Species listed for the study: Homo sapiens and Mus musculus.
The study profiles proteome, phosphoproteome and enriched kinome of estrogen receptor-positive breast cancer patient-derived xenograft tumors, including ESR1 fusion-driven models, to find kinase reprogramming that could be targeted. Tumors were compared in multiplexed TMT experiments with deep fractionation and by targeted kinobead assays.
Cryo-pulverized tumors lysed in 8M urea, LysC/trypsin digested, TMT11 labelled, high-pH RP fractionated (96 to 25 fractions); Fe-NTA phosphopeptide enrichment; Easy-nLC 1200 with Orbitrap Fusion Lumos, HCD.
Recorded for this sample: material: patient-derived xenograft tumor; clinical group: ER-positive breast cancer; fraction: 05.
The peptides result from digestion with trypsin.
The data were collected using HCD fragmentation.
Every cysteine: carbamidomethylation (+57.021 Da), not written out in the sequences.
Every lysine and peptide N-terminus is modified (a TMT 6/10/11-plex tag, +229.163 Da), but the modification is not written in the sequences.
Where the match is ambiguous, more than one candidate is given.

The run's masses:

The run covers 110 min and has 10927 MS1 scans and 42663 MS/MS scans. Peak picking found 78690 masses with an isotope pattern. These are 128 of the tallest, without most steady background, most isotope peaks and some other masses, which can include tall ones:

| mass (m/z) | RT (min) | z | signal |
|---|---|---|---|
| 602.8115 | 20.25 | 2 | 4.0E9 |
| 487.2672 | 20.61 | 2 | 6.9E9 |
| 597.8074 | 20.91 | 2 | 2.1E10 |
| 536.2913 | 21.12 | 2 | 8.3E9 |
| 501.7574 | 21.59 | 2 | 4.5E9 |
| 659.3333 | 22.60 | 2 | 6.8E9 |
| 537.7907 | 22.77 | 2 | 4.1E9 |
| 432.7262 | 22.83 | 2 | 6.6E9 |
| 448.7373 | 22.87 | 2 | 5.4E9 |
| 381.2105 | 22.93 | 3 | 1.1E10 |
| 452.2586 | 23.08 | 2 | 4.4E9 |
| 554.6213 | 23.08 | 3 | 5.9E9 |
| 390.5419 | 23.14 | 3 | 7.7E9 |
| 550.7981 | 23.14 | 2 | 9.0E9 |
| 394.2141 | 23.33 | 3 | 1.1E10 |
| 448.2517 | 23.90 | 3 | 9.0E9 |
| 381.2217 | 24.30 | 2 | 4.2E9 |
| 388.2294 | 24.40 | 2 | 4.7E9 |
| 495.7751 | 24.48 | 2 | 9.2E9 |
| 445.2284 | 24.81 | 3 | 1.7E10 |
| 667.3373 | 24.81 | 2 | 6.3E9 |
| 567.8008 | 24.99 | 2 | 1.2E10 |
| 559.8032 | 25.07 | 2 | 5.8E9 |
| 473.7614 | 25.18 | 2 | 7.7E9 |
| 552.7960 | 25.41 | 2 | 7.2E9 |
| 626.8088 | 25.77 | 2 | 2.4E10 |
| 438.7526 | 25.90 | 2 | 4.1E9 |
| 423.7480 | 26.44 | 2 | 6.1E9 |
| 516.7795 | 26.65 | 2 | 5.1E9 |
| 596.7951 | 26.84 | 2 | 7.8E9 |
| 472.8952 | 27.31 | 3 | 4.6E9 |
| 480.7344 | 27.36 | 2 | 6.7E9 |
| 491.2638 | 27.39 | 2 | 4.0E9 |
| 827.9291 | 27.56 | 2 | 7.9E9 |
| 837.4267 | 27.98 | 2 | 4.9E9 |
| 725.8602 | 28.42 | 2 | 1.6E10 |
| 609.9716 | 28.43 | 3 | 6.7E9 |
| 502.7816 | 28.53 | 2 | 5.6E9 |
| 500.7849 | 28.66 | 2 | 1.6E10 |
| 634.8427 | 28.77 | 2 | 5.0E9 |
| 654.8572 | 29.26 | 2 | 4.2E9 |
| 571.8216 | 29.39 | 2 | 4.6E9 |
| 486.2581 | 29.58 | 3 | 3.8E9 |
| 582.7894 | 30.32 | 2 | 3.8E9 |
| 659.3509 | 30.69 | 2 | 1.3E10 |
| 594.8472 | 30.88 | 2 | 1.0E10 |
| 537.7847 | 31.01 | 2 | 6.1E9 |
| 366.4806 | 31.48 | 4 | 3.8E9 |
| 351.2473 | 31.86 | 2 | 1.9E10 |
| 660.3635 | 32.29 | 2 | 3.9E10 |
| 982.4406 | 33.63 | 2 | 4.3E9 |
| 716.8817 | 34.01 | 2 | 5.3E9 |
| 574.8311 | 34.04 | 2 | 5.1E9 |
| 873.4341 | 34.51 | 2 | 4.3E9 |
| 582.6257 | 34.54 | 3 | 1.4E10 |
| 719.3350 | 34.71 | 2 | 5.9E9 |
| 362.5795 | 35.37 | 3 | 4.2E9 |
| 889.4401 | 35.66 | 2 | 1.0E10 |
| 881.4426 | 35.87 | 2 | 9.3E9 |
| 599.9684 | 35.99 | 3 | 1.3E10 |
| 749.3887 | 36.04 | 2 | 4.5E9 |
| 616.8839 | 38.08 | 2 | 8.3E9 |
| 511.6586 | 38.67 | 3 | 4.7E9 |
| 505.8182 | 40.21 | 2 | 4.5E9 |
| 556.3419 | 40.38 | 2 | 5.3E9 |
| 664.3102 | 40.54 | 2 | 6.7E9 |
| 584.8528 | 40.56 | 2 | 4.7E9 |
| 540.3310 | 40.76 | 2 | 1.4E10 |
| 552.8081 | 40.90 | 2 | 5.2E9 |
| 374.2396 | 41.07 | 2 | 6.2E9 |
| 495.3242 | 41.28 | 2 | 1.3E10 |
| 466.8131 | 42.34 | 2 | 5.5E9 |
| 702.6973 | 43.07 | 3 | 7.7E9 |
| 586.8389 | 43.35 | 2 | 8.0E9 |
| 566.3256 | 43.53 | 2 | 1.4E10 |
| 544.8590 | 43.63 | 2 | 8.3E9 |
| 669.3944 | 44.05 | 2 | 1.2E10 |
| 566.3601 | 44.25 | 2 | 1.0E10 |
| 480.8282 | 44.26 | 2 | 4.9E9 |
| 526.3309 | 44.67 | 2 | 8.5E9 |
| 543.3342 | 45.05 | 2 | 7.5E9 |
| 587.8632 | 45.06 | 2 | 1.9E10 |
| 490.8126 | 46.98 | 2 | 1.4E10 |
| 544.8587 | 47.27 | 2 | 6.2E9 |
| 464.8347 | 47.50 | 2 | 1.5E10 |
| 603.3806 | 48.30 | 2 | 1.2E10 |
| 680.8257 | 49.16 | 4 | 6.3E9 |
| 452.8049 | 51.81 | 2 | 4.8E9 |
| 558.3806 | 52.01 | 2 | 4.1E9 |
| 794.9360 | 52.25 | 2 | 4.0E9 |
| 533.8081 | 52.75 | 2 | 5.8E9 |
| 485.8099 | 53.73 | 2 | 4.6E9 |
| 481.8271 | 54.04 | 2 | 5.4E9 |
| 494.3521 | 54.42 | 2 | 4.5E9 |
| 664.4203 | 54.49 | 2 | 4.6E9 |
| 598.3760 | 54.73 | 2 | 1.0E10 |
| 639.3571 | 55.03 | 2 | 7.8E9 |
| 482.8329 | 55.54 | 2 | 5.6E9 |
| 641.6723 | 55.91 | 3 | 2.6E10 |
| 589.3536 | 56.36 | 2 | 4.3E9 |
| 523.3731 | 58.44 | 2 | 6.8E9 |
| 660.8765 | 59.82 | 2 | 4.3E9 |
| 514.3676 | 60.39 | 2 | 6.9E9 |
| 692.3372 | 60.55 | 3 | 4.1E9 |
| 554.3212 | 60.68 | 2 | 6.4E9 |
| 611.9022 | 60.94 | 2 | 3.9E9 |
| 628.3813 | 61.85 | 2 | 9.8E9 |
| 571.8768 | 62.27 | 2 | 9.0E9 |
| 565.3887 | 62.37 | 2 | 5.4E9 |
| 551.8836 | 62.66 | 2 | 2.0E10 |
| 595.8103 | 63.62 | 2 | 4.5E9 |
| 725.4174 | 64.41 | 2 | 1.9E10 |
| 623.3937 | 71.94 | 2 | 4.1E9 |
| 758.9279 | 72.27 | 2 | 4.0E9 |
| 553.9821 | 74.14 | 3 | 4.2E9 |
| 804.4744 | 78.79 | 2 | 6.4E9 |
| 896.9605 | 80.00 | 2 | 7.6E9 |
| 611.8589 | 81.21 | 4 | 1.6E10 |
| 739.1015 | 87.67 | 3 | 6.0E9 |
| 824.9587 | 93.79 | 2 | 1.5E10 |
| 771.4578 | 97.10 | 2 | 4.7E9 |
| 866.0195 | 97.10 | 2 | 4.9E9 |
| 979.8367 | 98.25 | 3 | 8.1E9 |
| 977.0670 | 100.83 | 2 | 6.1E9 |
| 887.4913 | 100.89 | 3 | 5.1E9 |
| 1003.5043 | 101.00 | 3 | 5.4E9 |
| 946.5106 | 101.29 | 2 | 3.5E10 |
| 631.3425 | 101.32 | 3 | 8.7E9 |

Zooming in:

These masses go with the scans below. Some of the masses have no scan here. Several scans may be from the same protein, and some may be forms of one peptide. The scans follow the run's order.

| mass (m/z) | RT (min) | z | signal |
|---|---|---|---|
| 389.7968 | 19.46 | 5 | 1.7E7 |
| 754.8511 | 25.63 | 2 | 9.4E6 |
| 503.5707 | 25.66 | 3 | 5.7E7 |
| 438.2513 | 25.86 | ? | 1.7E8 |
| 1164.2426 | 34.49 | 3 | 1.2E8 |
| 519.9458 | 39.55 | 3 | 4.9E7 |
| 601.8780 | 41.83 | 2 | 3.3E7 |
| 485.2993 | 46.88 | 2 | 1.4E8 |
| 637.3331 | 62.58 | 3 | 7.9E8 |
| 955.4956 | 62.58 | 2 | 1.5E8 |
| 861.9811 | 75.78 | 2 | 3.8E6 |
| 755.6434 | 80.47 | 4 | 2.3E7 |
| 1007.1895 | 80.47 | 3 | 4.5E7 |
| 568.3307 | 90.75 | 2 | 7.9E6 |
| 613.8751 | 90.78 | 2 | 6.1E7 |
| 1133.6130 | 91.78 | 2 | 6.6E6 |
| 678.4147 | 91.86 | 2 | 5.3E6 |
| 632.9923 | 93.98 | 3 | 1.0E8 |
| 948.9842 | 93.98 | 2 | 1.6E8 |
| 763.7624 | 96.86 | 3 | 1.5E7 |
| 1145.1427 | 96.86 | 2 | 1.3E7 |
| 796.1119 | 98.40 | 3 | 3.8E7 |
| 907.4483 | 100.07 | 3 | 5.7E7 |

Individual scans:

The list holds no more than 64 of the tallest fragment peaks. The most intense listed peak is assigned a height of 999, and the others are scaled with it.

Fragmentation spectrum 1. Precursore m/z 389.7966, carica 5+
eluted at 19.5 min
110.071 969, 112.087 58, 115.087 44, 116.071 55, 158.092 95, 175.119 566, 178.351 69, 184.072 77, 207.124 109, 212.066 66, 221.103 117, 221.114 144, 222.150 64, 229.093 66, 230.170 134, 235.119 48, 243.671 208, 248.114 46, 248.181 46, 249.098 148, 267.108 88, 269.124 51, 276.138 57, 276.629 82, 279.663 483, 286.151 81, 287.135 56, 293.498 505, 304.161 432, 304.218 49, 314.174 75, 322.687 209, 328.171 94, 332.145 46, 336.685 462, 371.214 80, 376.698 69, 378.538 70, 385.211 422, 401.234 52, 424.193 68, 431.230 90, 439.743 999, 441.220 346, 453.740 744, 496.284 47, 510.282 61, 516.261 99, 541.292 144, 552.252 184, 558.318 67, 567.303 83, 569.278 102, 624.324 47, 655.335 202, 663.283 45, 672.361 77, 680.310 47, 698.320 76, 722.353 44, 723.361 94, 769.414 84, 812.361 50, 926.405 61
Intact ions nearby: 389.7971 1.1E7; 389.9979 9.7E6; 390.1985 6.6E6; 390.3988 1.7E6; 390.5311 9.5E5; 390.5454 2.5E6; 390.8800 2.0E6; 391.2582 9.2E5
Peptide: GRDNPHINNEQHER (confidence 99%)
What each peak is:
y1: 175.119
y2: 304.161
y3: 441.220
y3++: 221.114
y4: 569.278
y5: 698.320
y6: 812.361
y7: 926.405
b2++: 222.150
b3: 558.318
b3++: 279.663
b4: 672.361
b4++: 336.685
b5: 769.414
b5++: 385.211
b6++: 453.740
b7++: 510.282
b8++: 567.303
b8+++: 378.538
b9++: 624.324
y1-NH3: 158.092
y2-H2O: 286.151
y2-NH3: 287.135
y3-NH3: 424.193
y4-NH3: 552.252
y4-H2O++: 276.138
y4-NH3++: 276.629
y5-H2O: 680.310
b3-NH3: 541.292
b4-NH3: 655.335
b4-NH3++: 328.171
b5-NH3++: 376.698
PH-CO internal: 207.124
NN internal: 229.093
PH internal: 235.119
HE-H2O internal: 249.098
HE internal: 267.108
imm(H): 110.071
imm(R-NH3): 112.087
intact tag: 230.170

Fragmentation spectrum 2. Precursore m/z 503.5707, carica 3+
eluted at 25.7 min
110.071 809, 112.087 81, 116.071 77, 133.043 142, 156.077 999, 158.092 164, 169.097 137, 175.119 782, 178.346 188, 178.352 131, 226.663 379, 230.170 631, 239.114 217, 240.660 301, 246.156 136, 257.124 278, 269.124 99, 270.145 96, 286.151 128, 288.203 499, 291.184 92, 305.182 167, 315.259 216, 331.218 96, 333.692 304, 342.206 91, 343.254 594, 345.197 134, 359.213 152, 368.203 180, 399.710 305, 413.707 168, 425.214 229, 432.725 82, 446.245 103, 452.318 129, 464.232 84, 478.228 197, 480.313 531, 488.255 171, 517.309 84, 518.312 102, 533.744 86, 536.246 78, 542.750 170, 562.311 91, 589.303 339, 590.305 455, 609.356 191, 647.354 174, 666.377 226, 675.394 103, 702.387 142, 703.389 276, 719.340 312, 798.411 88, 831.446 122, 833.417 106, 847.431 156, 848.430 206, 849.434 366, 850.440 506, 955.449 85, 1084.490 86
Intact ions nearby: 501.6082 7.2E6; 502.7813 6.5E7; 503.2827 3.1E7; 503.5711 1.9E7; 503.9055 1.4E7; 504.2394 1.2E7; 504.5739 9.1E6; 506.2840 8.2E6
Peptide: IHEGCEEPATH (confidence 99%)
What each peak is:
y1: 156.077
y2: 257.124
y4: 425.214
b1: 343.254
b2: 480.313
b2++: 240.660
b3: 609.356
b3++: 305.182
b4: 666.377
b4++: 333.692
b5++: 413.707
b6: 955.449
b6++: 478.228
b7: 1084.490
b7++: 542.750
y2-H2O: 239.114
y5-H2O: 536.246
b7-H2O++: 533.744
a1: 315.259
a2: 452.318
PA internal: 169.097
PAT internal: 270.145
imm(H): 110.071
imm(C(cam)): 133.043
intact tag: 230.170

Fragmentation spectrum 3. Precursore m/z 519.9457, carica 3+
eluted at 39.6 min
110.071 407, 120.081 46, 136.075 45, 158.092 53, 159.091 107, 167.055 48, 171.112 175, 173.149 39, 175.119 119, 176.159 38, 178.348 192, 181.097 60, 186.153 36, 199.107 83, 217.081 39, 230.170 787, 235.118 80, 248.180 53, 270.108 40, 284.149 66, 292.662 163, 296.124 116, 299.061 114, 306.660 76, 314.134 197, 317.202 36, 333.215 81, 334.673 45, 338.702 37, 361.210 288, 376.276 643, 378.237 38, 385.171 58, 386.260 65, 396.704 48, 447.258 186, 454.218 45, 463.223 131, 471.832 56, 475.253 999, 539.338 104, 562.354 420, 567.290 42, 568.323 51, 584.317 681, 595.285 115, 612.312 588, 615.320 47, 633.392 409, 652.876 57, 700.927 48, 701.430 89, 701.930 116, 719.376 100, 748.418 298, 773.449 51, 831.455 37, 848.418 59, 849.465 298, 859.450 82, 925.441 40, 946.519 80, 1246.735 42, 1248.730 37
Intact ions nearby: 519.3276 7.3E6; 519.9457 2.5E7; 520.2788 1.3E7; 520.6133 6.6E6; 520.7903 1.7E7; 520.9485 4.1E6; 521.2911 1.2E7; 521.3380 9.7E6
Peptide: MNHPTDAWK (confidence 99%)
What each peak is:
y1: 376.276
y2: 562.354
y3: 633.392
y3++: 317.202
y4: 748.418
y5: 849.465
y6: 946.519
b1: 361.210
b2: 475.253
b3: 612.312
b3++: 306.660
b6: 925.441
b6++: 463.223
y5-H2O: 831.455
b3-NH3: 595.285
b5-H2O++: 396.704
b6-H2O++: 454.218
a1: 333.215
a2: 447.258
a3: 584.317
PT-CO internal: 171.112
PT-H2O internal: 181.097
PT internal: 199.107
TD internal: 217.081
HP internal: 235.118
PTD-H2O internal: 296.124
PTD internal: 314.134
PTDA internal: 385.171
imm(H): 110.071
imm(W): 159.091
intact tag: 230.170

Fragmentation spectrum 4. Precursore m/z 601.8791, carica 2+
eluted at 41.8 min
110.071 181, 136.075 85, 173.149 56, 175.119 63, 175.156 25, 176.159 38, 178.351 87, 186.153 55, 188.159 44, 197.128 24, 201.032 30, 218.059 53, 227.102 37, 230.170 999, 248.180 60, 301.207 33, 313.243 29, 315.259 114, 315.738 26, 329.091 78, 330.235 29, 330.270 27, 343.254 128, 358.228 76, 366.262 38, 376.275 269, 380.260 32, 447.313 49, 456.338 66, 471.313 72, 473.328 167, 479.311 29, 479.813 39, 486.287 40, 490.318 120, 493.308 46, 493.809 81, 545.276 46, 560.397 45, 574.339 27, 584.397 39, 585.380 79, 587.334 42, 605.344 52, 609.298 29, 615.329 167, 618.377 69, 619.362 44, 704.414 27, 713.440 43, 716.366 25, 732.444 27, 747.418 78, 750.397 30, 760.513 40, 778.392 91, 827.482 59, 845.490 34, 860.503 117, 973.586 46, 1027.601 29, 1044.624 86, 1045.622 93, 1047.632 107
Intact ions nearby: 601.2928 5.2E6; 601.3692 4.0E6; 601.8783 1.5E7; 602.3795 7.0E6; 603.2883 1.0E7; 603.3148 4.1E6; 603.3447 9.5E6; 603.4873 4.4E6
Peptide: IQIGADK (confidence 65%); alternatively something else (confidence 35%)
What each peak is:
y1: 376.275
y4: 619.362
y5: 732.444
y6: 860.503
b1: 343.254
b2: 471.313
b3: 584.397
b6: 827.482
a1: 315.259
intact tag: 230.170

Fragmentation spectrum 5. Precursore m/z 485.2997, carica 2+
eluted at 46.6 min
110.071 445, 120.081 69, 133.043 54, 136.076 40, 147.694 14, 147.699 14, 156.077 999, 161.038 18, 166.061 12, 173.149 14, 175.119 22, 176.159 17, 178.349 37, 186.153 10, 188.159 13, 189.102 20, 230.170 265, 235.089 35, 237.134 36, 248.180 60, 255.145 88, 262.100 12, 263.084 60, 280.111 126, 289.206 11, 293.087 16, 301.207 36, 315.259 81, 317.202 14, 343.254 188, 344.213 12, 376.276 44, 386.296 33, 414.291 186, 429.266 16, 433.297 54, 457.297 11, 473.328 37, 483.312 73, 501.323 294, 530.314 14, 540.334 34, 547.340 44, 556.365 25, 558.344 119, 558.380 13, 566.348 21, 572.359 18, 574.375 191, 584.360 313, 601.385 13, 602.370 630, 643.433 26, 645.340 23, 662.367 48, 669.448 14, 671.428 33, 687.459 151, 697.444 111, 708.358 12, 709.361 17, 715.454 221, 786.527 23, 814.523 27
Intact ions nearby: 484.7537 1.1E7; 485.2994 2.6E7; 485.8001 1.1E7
Peptide: LASTLVH (confidence 75%); alternatively IASTLVH (confidence 20%)
Leucine and isoleucine cannot be told apart here.
What each peak is (top candidate):
y1: 156.077
y2: 255.145
b1: 343.254
b2: 414.291
b3: 501.323
b4: 602.370
b5: 715.454
b6: 814.523
y2-H2O: 237.134
b3-H2O: 483.312
b4-H2O: 584.360
b5-H2O: 697.444
a1: 315.259
a2: 386.296
a3: 473.328
a4: 574.375
a5: 687.459
a6: 786.527
imm(H): 110.071
intact tag: 230.170

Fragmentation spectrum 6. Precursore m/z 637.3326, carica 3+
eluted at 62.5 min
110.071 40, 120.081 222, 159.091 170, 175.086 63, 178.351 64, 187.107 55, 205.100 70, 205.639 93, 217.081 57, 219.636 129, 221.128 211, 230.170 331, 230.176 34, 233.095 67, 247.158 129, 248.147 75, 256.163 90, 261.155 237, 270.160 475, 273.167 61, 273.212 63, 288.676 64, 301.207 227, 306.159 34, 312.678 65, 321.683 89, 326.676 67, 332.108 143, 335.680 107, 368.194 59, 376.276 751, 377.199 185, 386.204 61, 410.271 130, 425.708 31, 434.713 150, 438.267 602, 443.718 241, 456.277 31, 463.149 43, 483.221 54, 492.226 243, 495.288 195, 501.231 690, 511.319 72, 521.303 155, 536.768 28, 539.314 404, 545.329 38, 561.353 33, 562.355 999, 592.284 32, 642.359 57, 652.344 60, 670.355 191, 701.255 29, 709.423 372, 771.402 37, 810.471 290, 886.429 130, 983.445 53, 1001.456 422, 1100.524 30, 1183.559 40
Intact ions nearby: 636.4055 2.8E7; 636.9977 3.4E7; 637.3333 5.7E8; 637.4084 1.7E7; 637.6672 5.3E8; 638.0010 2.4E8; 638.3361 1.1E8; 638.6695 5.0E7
Peptide: AHTMTDDVTFWK (confidence 99%)
What each peak is:
y1: 376.276
y2: 562.355
y3: 709.423
y4: 810.471
b1: 301.207
b2: 438.267
b2++: 219.636
b3: 539.314
b3++: 270.160
b4: 670.355
b4++: 335.680
b5: 771.402
b5++: 386.204
b6: 886.429
b6++: 443.718
b7: 1001.456
b7++: 501.231
b8: 1100.524
y2-NH3: 545.329
y2-NH3++: 273.167
b3-H2O: 521.303
b3-H2O++: 261.155
b4-H2O: 652.344
b4-H2O++: 326.676
b5-H2O++: 377.199
b6-H2O++: 434.713
b7-H2O: 983.445
b7-H2O++: 492.226
b9-H2O: 1183.559
b9-H2O++: 592.284
a1: 273.212
a2: 410.271
a3: 511.319
a4: 642.359
TM-CO internal: 205.100
TD internal: 217.081
TM internal: 233.095
TDD internal: 332.108
MTDD internal: 463.149
imm(H): 110.071
imm(F): 120.081
imm(W): 159.091
intact tag: 230.170

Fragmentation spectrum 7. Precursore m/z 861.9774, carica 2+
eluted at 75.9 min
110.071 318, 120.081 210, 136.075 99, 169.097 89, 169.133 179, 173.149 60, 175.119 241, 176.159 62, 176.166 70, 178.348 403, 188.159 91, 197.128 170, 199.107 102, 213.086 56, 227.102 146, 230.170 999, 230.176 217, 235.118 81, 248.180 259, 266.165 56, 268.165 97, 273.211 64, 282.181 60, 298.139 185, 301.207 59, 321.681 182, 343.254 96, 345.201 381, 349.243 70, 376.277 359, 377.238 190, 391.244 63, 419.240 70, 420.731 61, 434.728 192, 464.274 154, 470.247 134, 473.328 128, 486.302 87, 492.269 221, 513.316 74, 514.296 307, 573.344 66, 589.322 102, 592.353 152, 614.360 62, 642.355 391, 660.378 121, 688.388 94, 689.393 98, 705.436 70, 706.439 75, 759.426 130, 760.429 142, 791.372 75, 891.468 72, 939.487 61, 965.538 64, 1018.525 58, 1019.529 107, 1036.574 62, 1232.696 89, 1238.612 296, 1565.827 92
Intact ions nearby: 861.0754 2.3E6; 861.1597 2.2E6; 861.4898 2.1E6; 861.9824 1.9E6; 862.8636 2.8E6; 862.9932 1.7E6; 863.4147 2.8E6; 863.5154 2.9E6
Peptide: DFPVAMQISEK (confidence 99%)
What each peak is:
y1: 376.277
y3: 592.353
y4: 705.436
b1: 345.201
b2: 492.269
b3: 589.322
b4: 688.388
b5: 759.426
b7: 1018.525
a2: 464.274
PVA internal: 268.165
imm(F): 120.081
intact tag: 230.170

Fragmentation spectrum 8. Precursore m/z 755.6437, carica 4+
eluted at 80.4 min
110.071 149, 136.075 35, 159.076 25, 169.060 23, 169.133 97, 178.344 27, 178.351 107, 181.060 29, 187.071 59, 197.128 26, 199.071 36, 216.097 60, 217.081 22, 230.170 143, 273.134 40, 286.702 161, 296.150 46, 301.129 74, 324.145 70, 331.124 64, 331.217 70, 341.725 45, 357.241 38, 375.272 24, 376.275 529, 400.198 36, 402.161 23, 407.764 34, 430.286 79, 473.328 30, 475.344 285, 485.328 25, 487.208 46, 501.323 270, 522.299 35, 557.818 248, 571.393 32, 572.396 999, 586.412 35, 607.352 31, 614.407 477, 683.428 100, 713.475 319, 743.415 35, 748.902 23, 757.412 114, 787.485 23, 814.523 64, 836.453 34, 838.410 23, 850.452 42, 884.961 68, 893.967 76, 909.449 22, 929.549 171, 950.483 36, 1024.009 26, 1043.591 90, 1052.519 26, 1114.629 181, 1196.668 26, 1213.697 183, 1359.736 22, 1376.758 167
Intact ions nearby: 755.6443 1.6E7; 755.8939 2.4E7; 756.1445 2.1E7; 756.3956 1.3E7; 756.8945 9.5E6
Peptide: TVALVTDNAVYHWSMEGESQPVK (confidence 99%)
What each peak is:
y1: 376.275
y2: 475.344
y3: 572.396
y3++: 286.702
y5: 787.485
b1: 331.217
b2: 430.286
b3: 501.323
b4: 614.407
b5: 713.475
b6: 814.523
b7: 929.549
b8: 1043.591
b9: 1114.629
b10: 1213.697
b11: 1376.758
b12++: 757.412
b13++: 850.452
b14++: 893.967
b16++: 1024.009
b17++: 1052.519
y4-NH3: 683.428
b10-NH3: 1196.668
b11-NH3: 1359.736
b12-NH3++: 748.902
b14-H2O++: 884.961
b15-H2O++: 950.483
a3: 473.328
a4: 586.412
EG-CO internal: 159.076
EG-H2O internal: 169.060
PV-CO internal: 169.133
EG internal: 187.071
PV internal: 197.128
TD-H2O internal: 199.071
SQ internal: 216.097
TD internal: 217.081
YH-CO internal: 273.134
HW-CO internal: 296.150
YH internal: 301.129
HW internal: 324.145
TDN internal: 331.124
VYH internal: 400.198
TDNA internal: 402.161
YHW internal: 487.208
imm(H): 110.071
imm(Y): 136.075
intact tag: 230.170

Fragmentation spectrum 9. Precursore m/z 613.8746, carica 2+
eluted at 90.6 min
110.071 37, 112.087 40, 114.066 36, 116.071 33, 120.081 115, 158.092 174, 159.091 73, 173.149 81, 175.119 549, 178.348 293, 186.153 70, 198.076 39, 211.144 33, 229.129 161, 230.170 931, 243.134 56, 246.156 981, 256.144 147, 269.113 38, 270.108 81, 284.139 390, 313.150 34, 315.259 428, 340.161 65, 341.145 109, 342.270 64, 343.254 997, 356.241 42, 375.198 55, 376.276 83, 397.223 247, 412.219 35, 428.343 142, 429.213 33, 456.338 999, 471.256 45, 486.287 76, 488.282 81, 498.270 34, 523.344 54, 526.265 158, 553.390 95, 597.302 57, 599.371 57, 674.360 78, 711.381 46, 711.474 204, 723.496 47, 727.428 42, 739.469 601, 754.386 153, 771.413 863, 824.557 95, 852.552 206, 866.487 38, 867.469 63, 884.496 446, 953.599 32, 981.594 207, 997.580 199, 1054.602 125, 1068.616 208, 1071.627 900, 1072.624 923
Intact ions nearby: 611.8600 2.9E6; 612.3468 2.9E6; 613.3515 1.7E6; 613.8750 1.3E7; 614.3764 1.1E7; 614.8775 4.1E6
Peptide: LLPWLEAR (confidence 99%)
What each peak is:
y1: 175.119
y2: 246.156
y3: 375.198
y4: 488.282
y5: 674.360
y6: 771.413
y7: 884.496
b1: 343.254
b2: 456.338
b3: 553.390
b4: 739.469
b5: 852.552
b6: 981.594
y1-NH3: 158.092
y2-NH3: 229.129
y4-NH3: 471.256
y6-NH3: 754.386
y7-H2O: 866.487
y7-NH3: 867.469
a1: 315.259
a2: 428.343
a4: 711.474
a5: 824.557
a6: 953.599
LP internal: 211.144
LE internal: 243.134
PW-CO internal: 256.144
PW internal: 284.139
LPW internal: 397.223
WLE internal: 429.213
PWLE internal: 526.265
PWLEA internal: 597.302
imm(R-NH3): 112.087
imm(W): 159.091
intact tag: 230.170

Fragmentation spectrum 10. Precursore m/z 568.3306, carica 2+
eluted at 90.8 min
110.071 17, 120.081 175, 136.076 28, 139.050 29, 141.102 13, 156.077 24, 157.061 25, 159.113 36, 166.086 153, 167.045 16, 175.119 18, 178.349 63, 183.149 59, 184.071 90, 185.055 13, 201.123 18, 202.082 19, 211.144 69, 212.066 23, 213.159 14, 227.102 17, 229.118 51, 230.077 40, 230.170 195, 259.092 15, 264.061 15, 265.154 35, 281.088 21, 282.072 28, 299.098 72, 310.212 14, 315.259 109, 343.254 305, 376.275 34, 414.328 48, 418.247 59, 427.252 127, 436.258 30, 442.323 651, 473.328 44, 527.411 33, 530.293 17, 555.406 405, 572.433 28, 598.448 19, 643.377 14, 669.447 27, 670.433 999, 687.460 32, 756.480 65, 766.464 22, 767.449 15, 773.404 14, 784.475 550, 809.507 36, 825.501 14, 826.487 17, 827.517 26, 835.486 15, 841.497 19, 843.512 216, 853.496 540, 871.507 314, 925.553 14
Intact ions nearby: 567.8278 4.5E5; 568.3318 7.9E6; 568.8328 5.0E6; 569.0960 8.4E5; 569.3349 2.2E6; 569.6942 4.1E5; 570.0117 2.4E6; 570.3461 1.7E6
Peptide: IVLDNSVF (confidence 99%)
What each peak is:
y1: 166.086
y2: 265.154
b1: 343.254
b2: 442.323
b3: 555.406
b4: 670.433
b5: 784.475
b6: 871.507
b5-H2O: 766.464
b5-NH3: 767.449
b6-H2O: 853.496
a1: 315.259
a2: 414.328
a3: 527.411
a5: 756.480
a6: 843.512
NS-H2O internal: 184.071
LD-CO internal: 201.123
NS internal: 202.082
VL internal: 213.159
LD internal: 229.118
DN internal: 230.077
imm(F): 120.081
intact tag: 230.170

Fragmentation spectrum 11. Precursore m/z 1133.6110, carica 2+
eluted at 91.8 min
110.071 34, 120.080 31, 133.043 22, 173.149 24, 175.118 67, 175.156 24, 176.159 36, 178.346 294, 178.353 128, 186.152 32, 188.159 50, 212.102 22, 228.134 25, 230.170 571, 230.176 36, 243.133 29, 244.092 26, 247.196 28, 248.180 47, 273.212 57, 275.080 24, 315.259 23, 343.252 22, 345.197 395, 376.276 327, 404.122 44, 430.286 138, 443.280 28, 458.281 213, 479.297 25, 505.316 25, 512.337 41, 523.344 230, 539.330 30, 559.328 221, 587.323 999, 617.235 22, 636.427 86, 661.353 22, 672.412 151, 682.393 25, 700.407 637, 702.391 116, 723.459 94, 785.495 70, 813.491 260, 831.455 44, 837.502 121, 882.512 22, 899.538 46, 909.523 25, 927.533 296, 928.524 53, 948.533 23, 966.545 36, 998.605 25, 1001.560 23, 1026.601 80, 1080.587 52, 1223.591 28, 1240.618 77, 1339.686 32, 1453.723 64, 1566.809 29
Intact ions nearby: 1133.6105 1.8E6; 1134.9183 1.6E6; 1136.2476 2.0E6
Peptide: DLELINVCNENSLFK (confidence 99%)
What each peak is:
y1: 376.276
y2: 523.344
y3: 636.427
y4: 723.459
y5: 837.502
y6: 966.545
y7: 1080.587
y8: 1240.618
y9: 1339.686
y10: 1453.723
y11: 1566.809
b1: 345.197
b2: 458.281
b3: 587.323
b4: 700.407
b5: 813.491
b6: 927.533
b7: 1026.601
y6-H2O: 948.533
y8-NH3: 1223.591
b4-H2O: 682.393
b6-H2O: 909.523
a2: 430.286
a3: 559.328
a4: 672.412
a5: 785.495
a6: 899.538
a7: 998.605
IN internal: 228.134
LE internal: 243.133
NE internal: 244.092
CN internal: 275.080
CNE internal: 404.122
imm(F): 120.080
imm(C(cam)): 133.043
intact tag: 230.170

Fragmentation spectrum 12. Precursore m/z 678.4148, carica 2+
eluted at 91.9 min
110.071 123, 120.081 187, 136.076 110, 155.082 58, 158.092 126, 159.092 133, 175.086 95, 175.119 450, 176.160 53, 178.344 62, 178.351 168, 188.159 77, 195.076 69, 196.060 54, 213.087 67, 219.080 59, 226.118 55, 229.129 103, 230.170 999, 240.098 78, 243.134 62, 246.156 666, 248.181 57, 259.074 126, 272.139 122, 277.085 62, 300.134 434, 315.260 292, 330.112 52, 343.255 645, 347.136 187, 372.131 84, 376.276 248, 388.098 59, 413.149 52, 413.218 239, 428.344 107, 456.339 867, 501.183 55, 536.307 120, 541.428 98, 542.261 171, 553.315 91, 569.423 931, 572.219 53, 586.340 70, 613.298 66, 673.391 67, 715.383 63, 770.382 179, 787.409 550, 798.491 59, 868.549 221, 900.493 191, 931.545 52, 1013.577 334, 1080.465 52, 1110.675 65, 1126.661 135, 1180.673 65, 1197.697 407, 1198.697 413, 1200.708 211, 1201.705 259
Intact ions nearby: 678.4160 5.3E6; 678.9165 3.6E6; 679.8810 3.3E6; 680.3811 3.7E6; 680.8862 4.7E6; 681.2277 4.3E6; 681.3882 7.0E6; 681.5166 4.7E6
Peptide: LLLPW(ox)LEAR (confidence 40%); alternatively LLLP(ox)WLEAR (confidence 35%); alternatively something else (confidence 25%)
The fragments leave the site open.
What each peak is (top candidate):
y1: 175.119
y2: 246.156
y6: 787.409
y7: 900.493
y8: 1013.577
b1: 343.255
b2: 456.339
b3: 569.423
b5: 868.549
b7: 1110.675
y1-NH3: 158.092
y2-NH3: 229.129
y6-NH3: 770.382
a1: 315.260
a2: 428.344
a3: 541.428
LE internal: 243.134
PW(ox)-CO internal: 272.139
PW(ox) internal: 300.134
LPW(ox) internal: 413.218
PW(ox)LE internal: 542.261
PW(ox)LEA internal: 613.298
imm(W): 159.092
intact tag: 230.170

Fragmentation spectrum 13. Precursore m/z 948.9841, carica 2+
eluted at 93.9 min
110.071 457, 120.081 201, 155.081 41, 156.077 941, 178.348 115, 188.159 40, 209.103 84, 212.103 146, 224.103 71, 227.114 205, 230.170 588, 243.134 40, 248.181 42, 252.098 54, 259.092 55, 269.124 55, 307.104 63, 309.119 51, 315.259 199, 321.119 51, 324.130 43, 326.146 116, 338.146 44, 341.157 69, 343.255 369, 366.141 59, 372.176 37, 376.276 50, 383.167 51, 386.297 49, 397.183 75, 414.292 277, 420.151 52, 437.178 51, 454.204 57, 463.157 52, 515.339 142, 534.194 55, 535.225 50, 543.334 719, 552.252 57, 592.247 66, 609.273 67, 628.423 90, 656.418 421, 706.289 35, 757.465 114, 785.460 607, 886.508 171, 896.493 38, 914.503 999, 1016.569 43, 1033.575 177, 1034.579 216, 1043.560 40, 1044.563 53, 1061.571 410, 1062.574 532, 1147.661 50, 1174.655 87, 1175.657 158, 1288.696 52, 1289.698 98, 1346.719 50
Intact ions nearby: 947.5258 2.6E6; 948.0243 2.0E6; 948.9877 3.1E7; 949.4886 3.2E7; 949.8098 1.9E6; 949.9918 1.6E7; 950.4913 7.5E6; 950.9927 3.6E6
Peptide: LAELEEFINGPNNAH (confidence 99%)
What each peak is:
y1: 156.077
y2: 227.114
y3: 341.157
y5: 552.252
y6: 609.273
b1: 343.255
b2: 414.292
b3: 543.334
b4: 656.418
b5: 785.460
b6: 914.503
b7: 1061.571
b8: 1174.655
b9: 1288.696
y2-H2O: 209.103
y3-NH3: 324.130
y5-NH3: 535.225
y6-NH3: 592.247
y7-NH3: 706.289
b6-H2O: 896.493
b7-H2O: 1043.560
a1: 315.259
a2: 386.297
a3: 515.339
a4: 628.423
a5: 757.465
a6: 886.508
a7: 1033.575
GP internal: 155.081
PN internal: 212.103
EL internal: 243.134
EE internal: 259.092
NGP internal: 269.124
PNN internal: 326.146
ELE internal: 372.176
NGPN internal: 383.167
PNNA internal: 397.183
imm(H): 110.071
imm(F): 120.081
intact tag: 230.170
a7 13C: 1034.579
b7 13C: 1062.574

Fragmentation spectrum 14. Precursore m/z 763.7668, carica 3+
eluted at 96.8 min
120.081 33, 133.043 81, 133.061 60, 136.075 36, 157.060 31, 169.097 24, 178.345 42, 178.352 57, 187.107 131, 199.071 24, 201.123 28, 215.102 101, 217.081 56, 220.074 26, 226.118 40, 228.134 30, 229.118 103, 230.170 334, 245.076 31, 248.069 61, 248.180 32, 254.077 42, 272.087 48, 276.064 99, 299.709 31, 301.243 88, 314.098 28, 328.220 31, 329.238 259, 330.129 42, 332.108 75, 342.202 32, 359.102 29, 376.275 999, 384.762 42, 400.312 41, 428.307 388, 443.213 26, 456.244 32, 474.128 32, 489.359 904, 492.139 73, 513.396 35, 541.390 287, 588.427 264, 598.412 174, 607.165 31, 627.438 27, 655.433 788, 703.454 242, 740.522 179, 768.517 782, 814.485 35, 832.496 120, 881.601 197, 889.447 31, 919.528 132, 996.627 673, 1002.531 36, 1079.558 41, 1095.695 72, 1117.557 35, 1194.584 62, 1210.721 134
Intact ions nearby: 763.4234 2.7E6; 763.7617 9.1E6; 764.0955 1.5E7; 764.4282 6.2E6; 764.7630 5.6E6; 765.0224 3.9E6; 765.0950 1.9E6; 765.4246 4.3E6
Peptide: VVIGGLLDVDCSEDVIK (confidence 99%)
What each peak is:
y1: 376.275
y2: 489.359
y3: 588.427
y4: 703.454
y5: 832.496
y6: 919.528
y7: 1079.558
y8: 1194.584
b1: 329.238
b2: 428.307
b3: 541.390
b4: 598.412
b5: 655.433
b6: 768.517
b7: 881.601
b8: 996.627
b9: 1095.695
b10: 1210.721
y5-H2O: 814.485
a1: 301.243
a2: 400.312
a3: 513.396
a5: 627.438
a6: 740.522
DV-CO internal: 187.107
SE-H2O internal: 199.071
LD-CO internal: 201.123
DV internal: 215.102
SE internal: 217.081
CS-CO internal: 220.074
IGG internal: 228.134
LD internal: 229.118
ED internal: 245.076
CS internal: 248.069
DC internal: 276.064
SED-H2O internal: 314.098
DVD internal: 330.129
SED internal: 332.108
LLD internal: 342.202
LDVD internal: 443.213
DCSE internal: 492.139
imm(C(cam)): 133.043
intact tag: 230.170

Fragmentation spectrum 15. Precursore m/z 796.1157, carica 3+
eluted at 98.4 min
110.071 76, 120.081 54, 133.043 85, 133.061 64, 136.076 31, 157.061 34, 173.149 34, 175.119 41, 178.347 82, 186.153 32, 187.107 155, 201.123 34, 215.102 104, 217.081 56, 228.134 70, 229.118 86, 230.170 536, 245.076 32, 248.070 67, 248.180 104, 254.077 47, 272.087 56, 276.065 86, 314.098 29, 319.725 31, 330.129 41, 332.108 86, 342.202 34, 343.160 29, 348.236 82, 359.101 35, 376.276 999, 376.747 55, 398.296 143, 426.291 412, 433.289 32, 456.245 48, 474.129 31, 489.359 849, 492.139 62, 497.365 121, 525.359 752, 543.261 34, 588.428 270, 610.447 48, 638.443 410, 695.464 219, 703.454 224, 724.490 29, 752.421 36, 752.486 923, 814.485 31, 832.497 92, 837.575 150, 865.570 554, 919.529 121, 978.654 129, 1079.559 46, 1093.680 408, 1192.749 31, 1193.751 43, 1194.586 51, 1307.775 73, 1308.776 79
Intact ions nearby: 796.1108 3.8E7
Against scan 14, this peptide measures about 97.05 Da heavier. The peaks in common include that scan's y1, y2, y3, y4, y5, y6, y7 and y8. Moved by the same mass: scan 14's b1 to 426.291 (b2 here), b2 to 525.359 (b3 here), b3 to 638.443 (b4 here), b4 to 695.464 (b5 here), b5 to 752.486 (b6 here).
Peptide: PVVIGGLLDVDCSEDVIK (confidence 99%)
What each peak is:
y1: 376.276
y2: 489.359
y3: 588.428
y4: 703.454
y5: 832.497
y6: 919.529
y7: 1079.559
y8: 1194.586
b2: 426.291
b3: 525.359
b4: 638.443
b5: 695.464
b6: 752.486
b7: 865.570
b8: 978.654
b9: 1093.680
b10: 1192.749
b11: 1307.775
y5-H2O: 814.485
a2: 398.296
a3: 497.365
a4: 610.447
a6: 724.490
a7: 837.575
DV-CO internal: 187.107
LD-CO internal: 201.123
DV internal: 215.102
SE internal: 217.081
IGG internal: 228.134
LD internal: 229.118
ED internal: 245.076
CS internal: 248.070
DC internal: 276.065
SED-H2O internal: 314.098
DVD internal: 330.129
SED internal: 332.108
LLD internal: 342.202
DCSE internal: 492.139
imm(C(cam)): 133.043
intact tag: 230.170
b10 13C: 1193.751
b11 13C: 1308.776

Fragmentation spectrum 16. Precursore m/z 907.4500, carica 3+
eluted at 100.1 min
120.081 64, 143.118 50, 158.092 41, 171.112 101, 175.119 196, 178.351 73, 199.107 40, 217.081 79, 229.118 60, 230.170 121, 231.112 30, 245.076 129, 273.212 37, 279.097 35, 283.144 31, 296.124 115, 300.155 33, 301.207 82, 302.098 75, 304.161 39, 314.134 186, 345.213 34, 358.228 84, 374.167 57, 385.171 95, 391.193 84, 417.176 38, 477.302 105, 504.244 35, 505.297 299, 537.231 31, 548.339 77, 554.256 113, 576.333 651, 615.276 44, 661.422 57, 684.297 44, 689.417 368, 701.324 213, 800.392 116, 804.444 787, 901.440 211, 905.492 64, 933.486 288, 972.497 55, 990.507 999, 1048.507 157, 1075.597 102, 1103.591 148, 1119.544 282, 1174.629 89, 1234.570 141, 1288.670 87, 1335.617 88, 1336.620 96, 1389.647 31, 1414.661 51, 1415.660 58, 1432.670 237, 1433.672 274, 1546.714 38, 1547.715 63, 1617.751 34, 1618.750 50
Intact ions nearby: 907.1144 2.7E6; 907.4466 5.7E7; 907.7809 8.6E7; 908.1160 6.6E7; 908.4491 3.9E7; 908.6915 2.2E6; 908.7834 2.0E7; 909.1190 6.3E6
Peptide: AGFALDEGIANPTDAFTVFYSER (confidence 80%); alternatively AGFALDEGLANPTDAFTVFYSER (confidence 15%)
Leucine and isoleucine cannot be told apart here.
What each peak is (top candidate):
y1: 175.119
y2: 304.161
y3: 391.193
y4: 554.256
y5: 701.324
y6: 800.392
y7: 901.440
y8: 1048.507
y9: 1119.544
y10: 1234.570
y11: 1335.617
y12: 1432.670
y13: 1546.714
y14: 1617.751
b1: 301.207
b2: 358.228
b3: 505.297
b4: 576.333
b5: 689.417
b6: 804.444
b7: 933.486
b8: 990.507
b9: 1103.591
b10: 1174.629
b11: 1288.670
y1-NH3: 158.092
y3-NH3: 374.167
y4-NH3: 537.231
y5-NH3: 684.297
y12-H2O: 1414.661
b8-H2O: 972.497
a1: 273.212
a3: 477.302
a4: 548.339
a5: 661.422
a7: 905.492
a9: 1075.597
GI-CO internal: 143.118
GI internal: 171.112
PT internal: 199.107
TD internal: 217.081
LD internal: 229.118
DE internal: 245.076
PTD-H2O internal: 296.124
ALD internal: 300.155
DEG internal: 302.098
PTD internal: 314.134
PTDA internal: 385.171
imm(F): 120.081
intact tag: 230.170
y11 13C: 1336.620
y12-H2O 13C: 1415.660
y12 13C: 1433.672
y13 13C: 1547.715
y14 13C: 1618.750

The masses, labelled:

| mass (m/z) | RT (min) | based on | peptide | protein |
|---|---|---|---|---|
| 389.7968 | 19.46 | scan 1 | GRDNPHINNEQHER | CCDC50 |
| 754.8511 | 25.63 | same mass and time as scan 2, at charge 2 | IHEGCEEPATH | CLTC |
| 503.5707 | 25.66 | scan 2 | IHEGCEEPATH | CLTC |
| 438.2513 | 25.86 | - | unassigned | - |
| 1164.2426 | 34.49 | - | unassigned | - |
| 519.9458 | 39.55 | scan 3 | MNHPTDAWK | CLTC |
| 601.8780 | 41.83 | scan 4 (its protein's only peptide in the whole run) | IQIGADK (uncertain) | COL6A5, if the peptide is right (rests on one peptide) |
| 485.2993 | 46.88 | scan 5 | LASTLVH (I or L uncertain) | CLTC (or a close relative) |
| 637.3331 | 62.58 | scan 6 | AHTMTDDVTFWK | CLTC |
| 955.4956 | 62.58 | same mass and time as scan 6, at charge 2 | AHTMTDDVTFWK | CLTC |
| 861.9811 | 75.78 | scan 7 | DFPVAMQISEK | CLTC |
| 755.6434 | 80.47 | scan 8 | TVALVTDNAVYHWSMEGESQPVK | CLTC |
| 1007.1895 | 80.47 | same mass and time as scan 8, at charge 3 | TVALVTDNAVYHWSMEGESQPVK | CLTC |
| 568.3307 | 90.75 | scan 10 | IVLDNSVF | CLTC (or a close relative) |
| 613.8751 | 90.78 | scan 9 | LLPWLEAR | CLTC |
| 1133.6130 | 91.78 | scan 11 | DLELINVCNENSLFK | CLTC |
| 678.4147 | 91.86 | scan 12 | LLLPW(ox)LEAR (only a guess) | CLTC, if the peptide is right |
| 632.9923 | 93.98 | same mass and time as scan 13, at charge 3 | LAELEEFINGPNNAH | CLTC |
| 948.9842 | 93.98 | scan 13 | LAELEEFINGPNNAH | CLTC |
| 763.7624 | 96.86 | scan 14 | VVIGGLLDVDCSEDVIK | CLTC |
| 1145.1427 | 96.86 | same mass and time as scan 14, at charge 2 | VVIGGLLDVDCSEDVIK | CLTC |
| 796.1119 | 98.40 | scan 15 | PVVIGGLLDVDCSEDVIK | CLTC |
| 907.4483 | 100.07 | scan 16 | AGFALDEGIANPTDAFTVFYSER (I or L uncertain) | ACY1 |

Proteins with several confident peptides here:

- Scans 2, 3, 5, 6, 7, 8, 9, 10, 11, 13, 14 and 15: 12 peptides of Clathrin heavy chain 1 (CLTC, Q00610). These scans cover residues 101-112, 118-140, 259-269, 813-830, 858-876, 927-941, 1011-1018, 1183-1197, 1227-1233 and 1379-1387 of its 1675 residues. 2 of the peptides could also come from a close relative. Scan 12 may belong here too.